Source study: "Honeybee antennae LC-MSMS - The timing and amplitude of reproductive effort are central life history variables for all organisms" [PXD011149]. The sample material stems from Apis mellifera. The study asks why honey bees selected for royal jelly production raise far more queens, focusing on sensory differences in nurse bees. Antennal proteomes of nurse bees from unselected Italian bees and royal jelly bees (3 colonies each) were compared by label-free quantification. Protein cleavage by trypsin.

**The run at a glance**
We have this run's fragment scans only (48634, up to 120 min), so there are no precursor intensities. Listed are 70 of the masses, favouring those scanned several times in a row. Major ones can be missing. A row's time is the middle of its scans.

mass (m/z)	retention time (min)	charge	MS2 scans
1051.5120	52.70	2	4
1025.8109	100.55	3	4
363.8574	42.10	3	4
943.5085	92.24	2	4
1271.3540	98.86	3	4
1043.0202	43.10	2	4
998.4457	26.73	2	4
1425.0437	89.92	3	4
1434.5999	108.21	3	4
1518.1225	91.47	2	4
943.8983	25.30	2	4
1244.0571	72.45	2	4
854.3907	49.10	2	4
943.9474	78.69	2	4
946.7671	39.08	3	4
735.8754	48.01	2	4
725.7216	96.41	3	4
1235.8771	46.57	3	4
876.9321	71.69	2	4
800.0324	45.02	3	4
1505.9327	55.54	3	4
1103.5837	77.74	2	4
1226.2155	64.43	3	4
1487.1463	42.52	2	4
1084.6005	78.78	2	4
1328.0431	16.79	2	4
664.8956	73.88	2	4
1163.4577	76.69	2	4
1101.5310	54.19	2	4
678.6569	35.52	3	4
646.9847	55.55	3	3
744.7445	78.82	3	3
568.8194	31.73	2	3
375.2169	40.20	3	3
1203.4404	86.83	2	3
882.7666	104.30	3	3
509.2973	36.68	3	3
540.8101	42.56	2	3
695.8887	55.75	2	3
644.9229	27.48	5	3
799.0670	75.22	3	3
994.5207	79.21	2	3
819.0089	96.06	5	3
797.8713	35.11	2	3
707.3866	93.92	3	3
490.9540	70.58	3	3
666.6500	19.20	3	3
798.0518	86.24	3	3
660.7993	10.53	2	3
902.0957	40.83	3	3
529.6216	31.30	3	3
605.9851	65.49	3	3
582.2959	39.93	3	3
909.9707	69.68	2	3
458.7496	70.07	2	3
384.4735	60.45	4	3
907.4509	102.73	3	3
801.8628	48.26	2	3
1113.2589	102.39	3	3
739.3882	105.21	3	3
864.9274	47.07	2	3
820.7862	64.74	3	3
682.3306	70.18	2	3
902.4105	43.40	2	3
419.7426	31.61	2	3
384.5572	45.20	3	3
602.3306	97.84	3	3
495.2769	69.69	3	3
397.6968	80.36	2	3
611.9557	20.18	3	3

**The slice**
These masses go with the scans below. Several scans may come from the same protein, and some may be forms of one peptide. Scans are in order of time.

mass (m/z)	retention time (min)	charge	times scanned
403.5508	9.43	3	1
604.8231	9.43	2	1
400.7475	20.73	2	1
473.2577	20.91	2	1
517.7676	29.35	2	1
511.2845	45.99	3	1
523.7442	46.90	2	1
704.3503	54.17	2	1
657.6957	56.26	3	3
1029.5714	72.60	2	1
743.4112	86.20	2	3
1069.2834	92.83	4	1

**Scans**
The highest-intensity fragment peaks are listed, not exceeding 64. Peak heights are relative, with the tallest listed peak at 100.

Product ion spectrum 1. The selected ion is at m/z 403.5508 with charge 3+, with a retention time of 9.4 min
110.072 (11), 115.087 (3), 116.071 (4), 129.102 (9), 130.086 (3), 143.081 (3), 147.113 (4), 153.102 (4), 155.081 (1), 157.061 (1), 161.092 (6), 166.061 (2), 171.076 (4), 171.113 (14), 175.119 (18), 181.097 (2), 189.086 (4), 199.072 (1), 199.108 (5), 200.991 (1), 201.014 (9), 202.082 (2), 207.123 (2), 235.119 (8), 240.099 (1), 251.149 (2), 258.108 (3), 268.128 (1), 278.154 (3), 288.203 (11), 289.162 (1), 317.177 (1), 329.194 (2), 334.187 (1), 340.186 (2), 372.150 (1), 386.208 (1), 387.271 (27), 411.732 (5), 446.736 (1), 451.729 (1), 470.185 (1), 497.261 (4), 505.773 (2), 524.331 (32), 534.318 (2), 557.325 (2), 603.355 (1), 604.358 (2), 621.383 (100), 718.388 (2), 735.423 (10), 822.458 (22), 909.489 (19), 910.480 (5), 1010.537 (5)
Matched peaks: y1 +R at 175.119, y2 +L at 288.203, y3 +V at 387.271, y4 +H at 524.331, y5 +P at 621.383, y6 +N at 735.423, y7 +S at 822.458, y7(2+) at 411.732, y8 +S at 909.489, y9 +T at 1010.537, y9(2+) at 505.773, b2 +TP at 199.108, y5-NH3 at 604.358, y8-NH3(2+) at 446.736, y9-NH3(2+) at 497.261, b2-H2O at 181.097, a2 at 171.113, TS-CO internal at 161.092, TS-H2O internal at 171.076, TS internal at 189.086, SN internal at 202.082, PH-CO internal at 207.123, PH internal at 235.119, PHV internal at 334.187, Imm-H at 110.072
Best hit: TPTSSNPHVLR
Certainty: 99%
Source protein: Elongation factor 1-beta' (552649, A0A7M7R9H2)

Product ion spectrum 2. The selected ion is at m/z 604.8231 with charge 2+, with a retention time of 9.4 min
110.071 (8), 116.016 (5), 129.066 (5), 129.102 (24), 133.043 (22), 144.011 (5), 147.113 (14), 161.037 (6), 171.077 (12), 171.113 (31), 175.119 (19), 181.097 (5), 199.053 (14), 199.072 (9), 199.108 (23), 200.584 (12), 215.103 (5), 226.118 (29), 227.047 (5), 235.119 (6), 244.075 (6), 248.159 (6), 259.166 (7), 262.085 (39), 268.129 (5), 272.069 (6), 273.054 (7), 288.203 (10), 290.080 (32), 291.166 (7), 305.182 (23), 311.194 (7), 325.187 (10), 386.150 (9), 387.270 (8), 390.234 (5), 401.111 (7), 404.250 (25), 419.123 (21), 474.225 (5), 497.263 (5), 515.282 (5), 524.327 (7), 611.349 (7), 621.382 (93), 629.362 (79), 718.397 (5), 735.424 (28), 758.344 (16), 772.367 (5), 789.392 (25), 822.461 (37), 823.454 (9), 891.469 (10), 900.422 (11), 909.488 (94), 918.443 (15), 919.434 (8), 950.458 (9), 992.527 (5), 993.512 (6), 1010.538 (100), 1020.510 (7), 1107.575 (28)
The same neutral mass as scan 1, in a different charge state and at about the same time. The peaks in common include scan 1's y2, y3, y4, y5, y6, y7, y8 and y9.
Matched peaks: y1 +R at 175.119, y2 +L at 288.203, y3 +V at 387.270, y4 +H at 524.327, y5 +P at 621.382, y5(2+) at 311.194, y6 +N at 735.424, y7 +S at 822.461, y8 +S at 909.488, y9 +T at 1010.538, y10 +P at 1107.575, b2 +TP at 199.108, b5 +TSS at 474.225, y6-NH3 at 718.397, y8-H2O at 891.469, y9-H2O at 992.527, y9-NH3 at 993.512, y9-NH3(2+) at 497.263, b2-H2O at 181.097, a2 at 171.113, PH internal at 235.119, Imm-H at 110.071
Best hit: TPTSSNPHVLR
Certainty: 99%
Source protein: Elongation factor 1-beta' (552649, A0A7M7R9H2)

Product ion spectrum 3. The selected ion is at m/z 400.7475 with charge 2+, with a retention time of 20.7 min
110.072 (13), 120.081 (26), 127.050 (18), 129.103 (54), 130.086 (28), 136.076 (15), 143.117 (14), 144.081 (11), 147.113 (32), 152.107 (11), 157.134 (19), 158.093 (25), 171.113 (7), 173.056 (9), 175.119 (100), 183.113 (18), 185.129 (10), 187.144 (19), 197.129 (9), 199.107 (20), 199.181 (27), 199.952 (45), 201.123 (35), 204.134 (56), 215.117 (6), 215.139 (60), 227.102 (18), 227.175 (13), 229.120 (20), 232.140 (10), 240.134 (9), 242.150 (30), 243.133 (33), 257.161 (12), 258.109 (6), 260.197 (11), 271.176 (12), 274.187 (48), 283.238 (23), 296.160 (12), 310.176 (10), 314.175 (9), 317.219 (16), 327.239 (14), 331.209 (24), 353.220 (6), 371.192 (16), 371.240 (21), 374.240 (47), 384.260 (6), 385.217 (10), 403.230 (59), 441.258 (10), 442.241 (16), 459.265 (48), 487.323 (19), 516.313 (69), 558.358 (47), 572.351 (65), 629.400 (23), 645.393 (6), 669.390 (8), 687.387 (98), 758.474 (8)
Matched peaks: y1 +K at 147.113, y2 +G at 204.134, y3 +I at 317.219, y4 +G at 374.240, y5 +L at 487.323, y6 +A at 558.358, b2 +IE at 243.133, b3 +A at 314.175, y1-H2O at 129.103, y1-NH3 at 130.086, y6-NH3(2+) at 271.176, y7-H2O at 669.390, b3-H2O at 296.160, a2 at 215.139, ALG internal at 242.150, EALG internal at 371.192
Best hit: IEALGIGK
Certainty: 99%
Source protein: UDP-glucuronosyltransferase 2C1 (725997, A0A7M7IG02)

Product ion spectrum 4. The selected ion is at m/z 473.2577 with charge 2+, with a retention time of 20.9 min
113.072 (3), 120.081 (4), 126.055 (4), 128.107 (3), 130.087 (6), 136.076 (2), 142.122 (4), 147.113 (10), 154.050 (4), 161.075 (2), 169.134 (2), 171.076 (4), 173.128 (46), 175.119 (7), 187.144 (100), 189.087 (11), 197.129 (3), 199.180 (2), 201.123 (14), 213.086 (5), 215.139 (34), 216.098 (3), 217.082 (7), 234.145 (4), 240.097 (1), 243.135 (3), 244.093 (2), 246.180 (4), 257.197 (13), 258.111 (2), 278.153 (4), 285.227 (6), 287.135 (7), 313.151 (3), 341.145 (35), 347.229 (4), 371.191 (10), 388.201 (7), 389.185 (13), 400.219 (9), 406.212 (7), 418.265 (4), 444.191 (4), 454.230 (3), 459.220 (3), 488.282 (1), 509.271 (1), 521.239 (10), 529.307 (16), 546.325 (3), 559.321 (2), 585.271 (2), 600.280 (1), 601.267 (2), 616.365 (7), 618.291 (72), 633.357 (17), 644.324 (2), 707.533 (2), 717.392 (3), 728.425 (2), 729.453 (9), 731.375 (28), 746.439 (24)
Matched peaks: y1 +K at 147.113, y2 +M at 278.153, y3 +Q at 406.212, y4 +D at 521.239, y5 +P at 618.291, y6 +I at 731.375, b2 +TI at 215.139, y1-NH3 at 130.087, y3-H2O at 388.201, y3-NH3 at 389.185, y5-H2O at 600.280, y5-NH3 at 601.267, b2-H2O at 197.129, a2 at 187.144, PD internal at 213.086, DQ-CO internal at 216.098, DQ internal at 244.093, PDQ internal at 341.145, IPDQ internal at 454.230
Best hit: TIIPDQMK
Certainty: 99%
Source protein: UDP-glucuronosyltransferase 2C1 (725997, A0A7M7IG02)

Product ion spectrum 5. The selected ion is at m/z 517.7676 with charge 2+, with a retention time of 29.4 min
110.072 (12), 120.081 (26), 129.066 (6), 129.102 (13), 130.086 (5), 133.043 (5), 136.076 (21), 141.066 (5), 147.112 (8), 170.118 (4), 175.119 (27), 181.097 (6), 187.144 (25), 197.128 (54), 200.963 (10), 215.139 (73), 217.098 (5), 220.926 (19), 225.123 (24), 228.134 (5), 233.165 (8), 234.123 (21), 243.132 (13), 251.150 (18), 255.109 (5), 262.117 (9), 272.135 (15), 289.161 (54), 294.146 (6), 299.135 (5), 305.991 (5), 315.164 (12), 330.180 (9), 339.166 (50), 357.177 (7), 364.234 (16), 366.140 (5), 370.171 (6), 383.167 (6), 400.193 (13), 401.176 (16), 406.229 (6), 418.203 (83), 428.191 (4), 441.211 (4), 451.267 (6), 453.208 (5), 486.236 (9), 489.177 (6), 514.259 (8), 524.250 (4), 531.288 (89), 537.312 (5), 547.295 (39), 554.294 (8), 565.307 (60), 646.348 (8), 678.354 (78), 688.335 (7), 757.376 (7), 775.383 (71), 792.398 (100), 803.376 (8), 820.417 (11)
Matched peaks: y1 +R at 175.119, y2 +N at 289.161, y3 +E at 418.203, y4 +I at 531.288, y5 +F at 678.354, y6 +N at 792.398, b2 +EL at 243.132, b3 +N at 357.177, y2-NH3 at 272.135, y3-H2O at 400.193, y3-NH3 at 401.176, y4-NH3 at 514.259, b2-H2O at 225.123, b3-H2O at 339.166, b4-H2O at 486.236, a2 at 215.139, LN internal at 228.134, NF-CO internal at 234.123, NF internal at 262.117, Imm-F at 120.081
Best hit: ELNFIENR
Certainty: 99%
Source protein: UDP-glucuronosyltransferase 2C1 (725997, A0A7M7IG02)
Another precursor seems to contribute: LHLSNPLPSNATASK (3+, m/z 517.28): y1 at 147.112, b2 at 251.150, b3 at 364.234, y4 at 406.229, b4 at 451.267, b5 at 565.307

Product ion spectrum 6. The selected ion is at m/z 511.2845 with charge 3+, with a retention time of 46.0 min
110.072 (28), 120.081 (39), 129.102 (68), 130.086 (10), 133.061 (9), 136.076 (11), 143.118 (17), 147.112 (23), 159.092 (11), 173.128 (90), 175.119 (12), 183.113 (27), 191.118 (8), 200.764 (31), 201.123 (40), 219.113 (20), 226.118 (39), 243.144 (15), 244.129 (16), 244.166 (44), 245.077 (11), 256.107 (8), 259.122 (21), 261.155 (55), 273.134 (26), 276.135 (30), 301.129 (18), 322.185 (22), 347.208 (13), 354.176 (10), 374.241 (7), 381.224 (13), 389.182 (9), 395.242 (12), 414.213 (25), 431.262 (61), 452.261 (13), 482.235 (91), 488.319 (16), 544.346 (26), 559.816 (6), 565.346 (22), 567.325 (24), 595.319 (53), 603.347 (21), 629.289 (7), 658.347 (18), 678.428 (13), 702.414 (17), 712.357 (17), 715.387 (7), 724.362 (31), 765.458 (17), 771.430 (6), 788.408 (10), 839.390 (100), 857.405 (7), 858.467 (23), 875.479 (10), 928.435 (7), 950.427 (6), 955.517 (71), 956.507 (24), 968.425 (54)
Matched peaks: y1 +K at 147.112, y2 +P at 244.166, y3 +H at 381.224, y3(2+) at 191.118, y4 +A at 452.261, y5 +L at 565.346, y6 +I at 678.428, y7 +S at 765.458, y10(2+) +PQQ at 559.816, b2 +NW at 301.129, b3 +L at 414.213, y1-H2O at 129.102, y1-NH3 at 130.086, a2 at 273.134, Imm-H at 110.072, Imm-W at 159.092
Best hit: NWLPQQSILAHPK
Certainty: 99%
Source protein: UDP-glucuronosyltransferase 2C1 (725997, A0A7M7IG02)
Another precursor seems to contribute: EVDRLEDELGINK (3+, m/z 510.60): y2 at 261.155, y3 at 374.241, y4 at 431.262, y5 at 544.346, y7 at 788.408, b7 at 857.405

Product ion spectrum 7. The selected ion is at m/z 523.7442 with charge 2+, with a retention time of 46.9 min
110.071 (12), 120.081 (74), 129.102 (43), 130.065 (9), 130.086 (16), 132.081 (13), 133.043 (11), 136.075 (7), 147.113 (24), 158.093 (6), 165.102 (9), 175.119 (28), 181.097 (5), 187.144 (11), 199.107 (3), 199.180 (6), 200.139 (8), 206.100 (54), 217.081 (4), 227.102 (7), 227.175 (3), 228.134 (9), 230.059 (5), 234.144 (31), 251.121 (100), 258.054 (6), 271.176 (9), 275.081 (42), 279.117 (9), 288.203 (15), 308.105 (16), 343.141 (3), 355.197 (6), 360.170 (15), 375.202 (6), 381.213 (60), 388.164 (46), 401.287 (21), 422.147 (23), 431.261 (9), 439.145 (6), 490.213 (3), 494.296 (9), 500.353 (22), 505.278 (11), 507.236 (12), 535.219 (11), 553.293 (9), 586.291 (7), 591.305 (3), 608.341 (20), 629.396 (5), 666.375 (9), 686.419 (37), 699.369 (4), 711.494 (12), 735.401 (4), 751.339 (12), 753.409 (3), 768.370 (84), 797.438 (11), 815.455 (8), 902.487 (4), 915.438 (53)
Matched peaks: y1 +K at 147.113, y2 +S at 234.144, y3 +F at 381.213, y4 +I at 494.296, y5 +N at 608.341, y6 +C(cam) at 768.370, y7 +F at 915.438, b2 +MF at 279.117, b3 +C(cam) at 439.145, y1-H2O at 129.102, y1-NH3 at 130.086, y6-NH3 at 751.339, a2 at 251.121, NI-CO internal at 200.139, NI internal at 228.134, C(cam)N internal at 275.081, FC(cam) internal at 308.105, NIF internal at 375.202, C(cam)NI internal at 388.164, FC(cam)N internal at 422.147, Imm-F at 120.081, Imm-C(cam) at 133.043
Best hit: MFC(cam)NIFSK
Certainty: 99%
Source protein: UDP-glucuronosyltransferase 2C1 (725997, A0A7M7IG02)

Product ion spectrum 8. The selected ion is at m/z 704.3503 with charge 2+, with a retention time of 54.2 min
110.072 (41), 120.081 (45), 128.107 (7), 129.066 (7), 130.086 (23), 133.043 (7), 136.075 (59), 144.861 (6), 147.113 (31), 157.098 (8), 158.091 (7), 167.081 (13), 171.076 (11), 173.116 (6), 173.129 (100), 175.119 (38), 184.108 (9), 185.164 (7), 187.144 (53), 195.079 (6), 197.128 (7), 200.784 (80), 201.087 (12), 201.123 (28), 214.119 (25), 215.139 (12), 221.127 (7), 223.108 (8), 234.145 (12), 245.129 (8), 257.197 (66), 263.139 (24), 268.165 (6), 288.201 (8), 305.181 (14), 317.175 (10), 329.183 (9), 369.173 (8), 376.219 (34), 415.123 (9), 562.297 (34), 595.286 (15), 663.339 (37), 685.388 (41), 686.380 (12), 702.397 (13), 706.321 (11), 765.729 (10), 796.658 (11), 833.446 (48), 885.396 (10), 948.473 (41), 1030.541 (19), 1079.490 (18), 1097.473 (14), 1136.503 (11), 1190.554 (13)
Matched peaks: y1 +K at 147.113, y2 +S at 234.145, y3 +A at 305.181, y4 +A at 376.219, y5 +W at 562.297, y6 +T at 663.339, y8 +GL at 833.446, y9 +D at 948.473, b2 +SI at 201.123, b3 +Q at 329.183, y1-NH3 at 130.086, y11-NH3 at 1190.554, y11-H2O(2+) at 595.286, a2 at 173.129
Best hit: SIQMDGLTWAASK
Certainty: 99%
Source protein: Elongation factor 1-beta' (552649, A0A7M7R9H2)

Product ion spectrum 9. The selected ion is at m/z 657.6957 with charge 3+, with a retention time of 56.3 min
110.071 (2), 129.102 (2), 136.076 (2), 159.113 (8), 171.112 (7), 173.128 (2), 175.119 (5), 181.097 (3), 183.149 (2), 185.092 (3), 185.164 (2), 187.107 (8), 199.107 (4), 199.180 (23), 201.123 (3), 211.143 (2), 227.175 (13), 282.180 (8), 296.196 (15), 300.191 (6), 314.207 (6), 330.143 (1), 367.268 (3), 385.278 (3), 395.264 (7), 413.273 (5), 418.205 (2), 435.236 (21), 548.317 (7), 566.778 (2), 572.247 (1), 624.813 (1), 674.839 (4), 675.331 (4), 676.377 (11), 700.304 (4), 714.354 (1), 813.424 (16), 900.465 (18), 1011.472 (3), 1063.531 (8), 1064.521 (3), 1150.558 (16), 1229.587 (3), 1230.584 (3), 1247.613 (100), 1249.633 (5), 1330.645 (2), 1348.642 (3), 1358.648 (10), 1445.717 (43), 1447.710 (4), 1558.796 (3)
Matched peaks: y1 +R at 175.119, y3 +PY at 435.236, y4 +I at 548.317, y5 +Q at 676.377, y6 +H at 813.424, y7 +S at 900.465, y8 +Y at 1063.531, y9 +S at 1150.558, y10 +P at 1247.613, y11 +T at 1348.642, y11(2+) at 674.839, y12 +P at 1445.717, y13 +I at 1558.796, b2 +IL at 227.175, b3 +S at 314.207, b4 +V at 413.273, y3-NH3 at 418.205, y9-H2O(2+) at 566.778, y10-H2O at 1229.587, y10-NH3 at 1230.584, y11-H2O at 1330.645, y12-H2O(2+) at 714.354, b3-H2O at 296.196, b4-H2O at 395.264, a2 at 199.180, a4 at 385.278, SV-CO internal at 159.113, PT-CO internal at 171.112, LS-CO internal at 173.128, PT-H2O internal at 181.097, IP-CO internal at 183.149, PS internal at 185.092, SV internal at 187.107, PT internal at 199.107, LS internal at 201.123, IP internal at 211.143, LSV-H2O internal at 282.180, LSV internal at 300.191, PSYSH internal at 572.247, PSYSHQ internal at 700.304, Imm-H at 110.071, Imm-Y at 136.076
Best hit: ILSVIPTPSYSHQIPYR
Certainty: 99%
Source protein: UDP-glucuronosyltransferase 2C1 (725997, A0A7M7IG02)

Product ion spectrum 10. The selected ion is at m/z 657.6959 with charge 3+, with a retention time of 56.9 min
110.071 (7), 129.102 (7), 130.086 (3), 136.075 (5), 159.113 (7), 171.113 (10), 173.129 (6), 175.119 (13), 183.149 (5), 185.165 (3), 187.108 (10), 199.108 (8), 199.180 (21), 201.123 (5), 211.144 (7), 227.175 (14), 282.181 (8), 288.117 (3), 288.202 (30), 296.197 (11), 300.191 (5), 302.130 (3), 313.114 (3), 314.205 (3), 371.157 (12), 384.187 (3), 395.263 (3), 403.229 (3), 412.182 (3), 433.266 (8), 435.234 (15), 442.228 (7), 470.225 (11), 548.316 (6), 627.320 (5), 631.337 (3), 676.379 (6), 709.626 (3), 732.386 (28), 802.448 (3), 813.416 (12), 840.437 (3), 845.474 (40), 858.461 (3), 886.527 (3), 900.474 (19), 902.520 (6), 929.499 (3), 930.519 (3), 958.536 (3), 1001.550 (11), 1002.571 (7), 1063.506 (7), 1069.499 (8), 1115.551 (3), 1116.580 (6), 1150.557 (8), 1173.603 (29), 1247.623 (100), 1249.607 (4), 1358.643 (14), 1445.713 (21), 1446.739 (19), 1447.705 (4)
The same precursor as scan 9. The peaks in common include scan 9's y1, y3, y4, y5, y7, y9, y10 and y12.
Matched peaks: y1 +R at 175.119, y3 +PY at 435.234, y4 +I at 548.316, y5 +Q at 676.379, y7 +SH at 900.474, y9 +SY at 1150.557, y10 +P at 1247.623, y12 +PT at 1445.713, y16(2+) at 929.499, b2 +IL at 227.175, b3 +S at 314.205, y7-NH3(2+) at 442.228, b3-H2O at 296.197, b4-H2O at 395.263, a2 at 199.180, SV-CO internal at 159.113, PT-CO internal at 171.113, LS-CO internal at 173.129, IP-CO internal at 183.149, SV internal at 187.108, PT internal at 199.108, LS internal at 201.123, IP internal at 211.144, LSV-H2O internal at 282.181, LSV internal at 300.191, Imm-H at 110.071, Imm-Y at 136.075
Best hit: ILSVIPTPSYSHQIPYR
Certainty: 99%
Source protein: UDP-glucuronosyltransferase 2C1 (725997, A0A7M7IG02)

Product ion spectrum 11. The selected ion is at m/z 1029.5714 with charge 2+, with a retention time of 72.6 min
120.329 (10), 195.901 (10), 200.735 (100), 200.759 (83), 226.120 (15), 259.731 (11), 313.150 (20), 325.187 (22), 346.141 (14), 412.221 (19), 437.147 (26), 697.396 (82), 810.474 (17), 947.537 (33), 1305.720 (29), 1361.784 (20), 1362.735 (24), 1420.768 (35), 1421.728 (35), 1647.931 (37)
Matched peaks: y6 at 697.396, y7 +L at 810.474, y8 +H at 947.537, y12 at 1305.720, b4 at 313.150, b5 +V at 412.221, LPN internal at 325.187
Best hit: SPGAVLIDSSALHLPNPITR
Certainty: 90%
Source protein: Uncharacterized protein LOC726353 isoform X1 (726353, A0A7M7G005)

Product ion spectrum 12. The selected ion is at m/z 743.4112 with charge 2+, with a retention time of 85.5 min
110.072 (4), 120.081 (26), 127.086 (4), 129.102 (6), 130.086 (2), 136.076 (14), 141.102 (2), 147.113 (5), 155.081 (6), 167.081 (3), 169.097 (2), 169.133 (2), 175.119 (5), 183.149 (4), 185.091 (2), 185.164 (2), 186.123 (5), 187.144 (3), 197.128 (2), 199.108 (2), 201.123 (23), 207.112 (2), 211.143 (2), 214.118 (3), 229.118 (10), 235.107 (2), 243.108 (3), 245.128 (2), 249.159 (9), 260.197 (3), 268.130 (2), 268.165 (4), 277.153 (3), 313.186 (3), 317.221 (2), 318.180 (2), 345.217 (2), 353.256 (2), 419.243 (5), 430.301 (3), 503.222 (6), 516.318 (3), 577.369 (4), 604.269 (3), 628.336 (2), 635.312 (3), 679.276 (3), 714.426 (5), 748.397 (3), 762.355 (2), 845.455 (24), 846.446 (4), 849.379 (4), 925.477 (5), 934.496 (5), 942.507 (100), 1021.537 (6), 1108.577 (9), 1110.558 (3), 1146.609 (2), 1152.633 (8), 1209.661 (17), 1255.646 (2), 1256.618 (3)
Matched peaks: y1 +R at 175.119, y3 +IM at 419.243, y5 +TD at 635.312, y6 +L at 748.397, y7 +P at 845.455, y8 +P at 942.507, y10 +PL at 1152.633, y11 +G at 1209.661, b2 +YL at 277.153, y8-NH3 at 925.477, a2 at 249.159, GP-CO internal at 127.086, GP internal at 155.081, PL-CO internal at 183.149, PL internal at 211.143, LGP internal at 268.165, Imm-Y at 136.076
Best hit: YLGPLPPLTDIMR
Certainty: 99%
Source protein: UDP-glucuronosyltransferase 2C1 (725997, A0A7M7IG02)
Another precursor seems to contribute: DLFSSGYHFGLIK (2+, m/z 742.38): y1 at 147.113, b2 at 229.118, y2 at 260.197, y4 at 430.301, y5 at 577.369, y6 at 714.426, y9 at 1021.537, y10 at 1108.577, y11 at 1255.646

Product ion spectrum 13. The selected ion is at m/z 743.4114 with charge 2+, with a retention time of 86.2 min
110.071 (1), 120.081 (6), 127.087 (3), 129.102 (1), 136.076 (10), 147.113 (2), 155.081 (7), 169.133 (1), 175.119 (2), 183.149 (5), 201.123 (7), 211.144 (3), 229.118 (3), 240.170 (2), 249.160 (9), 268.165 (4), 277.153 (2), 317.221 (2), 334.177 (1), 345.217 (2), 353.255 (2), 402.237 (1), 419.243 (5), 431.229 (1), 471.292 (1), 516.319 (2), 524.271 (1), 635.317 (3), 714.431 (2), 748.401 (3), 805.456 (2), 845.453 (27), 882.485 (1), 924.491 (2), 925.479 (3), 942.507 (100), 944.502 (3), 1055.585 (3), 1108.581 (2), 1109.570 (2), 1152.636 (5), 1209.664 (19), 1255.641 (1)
Same precursor as scan 12. Recurring here: that scan's y1, y3, y5, y6, y7, y8, y10 and y11.
Matched peaks: y1 +R at 175.119, y3 +IM at 419.243, y5 +TD at 635.317, y6 +L at 748.401, y7 +P at 845.453, y8 +P at 942.507, y9 +L at 1055.585, y10 +P at 1152.636, y11 +G at 1209.664, b2 +YL at 277.153, b3 +G at 334.177, b4 +P at 431.229, y8-H2O at 924.491, y8-NH3 at 925.479, a2 at 249.160, GP-CO internal at 127.087, GP internal at 155.081, PL-CO internal at 183.149, DI-CO internal at 201.123, PL internal at 211.144, DI internal at 229.118, LGP internal at 268.165, PPLTD internal at 524.271, Imm-Y at 136.076
Best hit: YLGPLPPLTDIMR
Certainty: 99%
Source protein: UDP-glucuronosyltransferase 2C1 (725997, A0A7M7IG02)

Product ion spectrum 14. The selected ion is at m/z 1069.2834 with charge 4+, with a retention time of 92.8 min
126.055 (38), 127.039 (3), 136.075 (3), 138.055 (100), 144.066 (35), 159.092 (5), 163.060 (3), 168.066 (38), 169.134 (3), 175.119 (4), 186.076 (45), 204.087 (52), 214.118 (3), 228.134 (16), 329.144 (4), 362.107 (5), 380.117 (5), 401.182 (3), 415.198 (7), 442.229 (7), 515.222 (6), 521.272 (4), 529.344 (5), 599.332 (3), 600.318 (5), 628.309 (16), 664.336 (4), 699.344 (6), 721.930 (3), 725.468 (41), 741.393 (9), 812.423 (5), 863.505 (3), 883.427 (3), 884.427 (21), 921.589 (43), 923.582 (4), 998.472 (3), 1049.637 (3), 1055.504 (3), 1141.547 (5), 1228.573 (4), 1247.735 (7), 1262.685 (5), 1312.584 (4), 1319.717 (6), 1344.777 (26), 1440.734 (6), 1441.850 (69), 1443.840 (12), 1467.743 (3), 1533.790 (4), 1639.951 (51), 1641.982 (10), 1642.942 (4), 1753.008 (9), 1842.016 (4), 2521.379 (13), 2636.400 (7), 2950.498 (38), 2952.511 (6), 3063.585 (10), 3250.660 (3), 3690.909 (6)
Matched peaks: none
Best hit: none found

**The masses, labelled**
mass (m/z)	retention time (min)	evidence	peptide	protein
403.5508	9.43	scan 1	TPTSSNPHVLR	Elongation factor 1-beta' (A0A7M7R9H2)
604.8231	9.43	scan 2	TPTSSNPHVLR	Elongation factor 1-beta' (A0A7M7R9H2)
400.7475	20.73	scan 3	IEALGIGK	UDP-glucuronosyltransferase 2C1 (A0A7M7IG02)
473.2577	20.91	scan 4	TIIPDQMK	UDP-glucuronosyltransferase 2C1 (A0A7M7IG02)
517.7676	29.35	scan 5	ELNFIENR	UDP-glucuronosyltransferase 2C1 (A0A7M7IG02)
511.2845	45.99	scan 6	NWLPQQSILAHPK	UDP-glucuronosyltransferase 2C1 (A0A7M7IG02)
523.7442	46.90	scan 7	MFC(cam)NIFSK	UDP-glucuronosyltransferase 2C1 (A0A7M7IG02)
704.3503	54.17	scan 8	SIQMDGLTWAASK	Elongation factor 1-beta' (A0A7M7R9H2)
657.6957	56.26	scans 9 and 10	ILSVIPTPSYSHQIPYR	UDP-glucuronosyltransferase 2C1 (A0A7M7IG02)
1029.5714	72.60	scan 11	SPGAVLIDSSALHLPNPITR	Uncharacterized protein LOC726353 isoform X1 (A0A7M7G005)
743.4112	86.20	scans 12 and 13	YLGPLPPLTDIMR	UDP-glucuronosyltransferase 2C1 (A0A7M7IG02)
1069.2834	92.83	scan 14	unassigned	-

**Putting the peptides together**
- Scans 1, 2 and 8: 2 peptides of Elongation factor 1-beta' (552649, A0A7M7R9H2). These scans cover residues 44-54 and 156-168 of its 217 residues.
- Scans 3, 4, 5, 6, 7, 9, 10, 12 and 13: 7 peptides of UDP-glucuronosyltransferase 2C1 (725997, A0A7M7IG02). These scans cover residues 26-42, 85-92, 231-243, 317-324, 348-360, 399-406 and 412-419 of its 528 residues.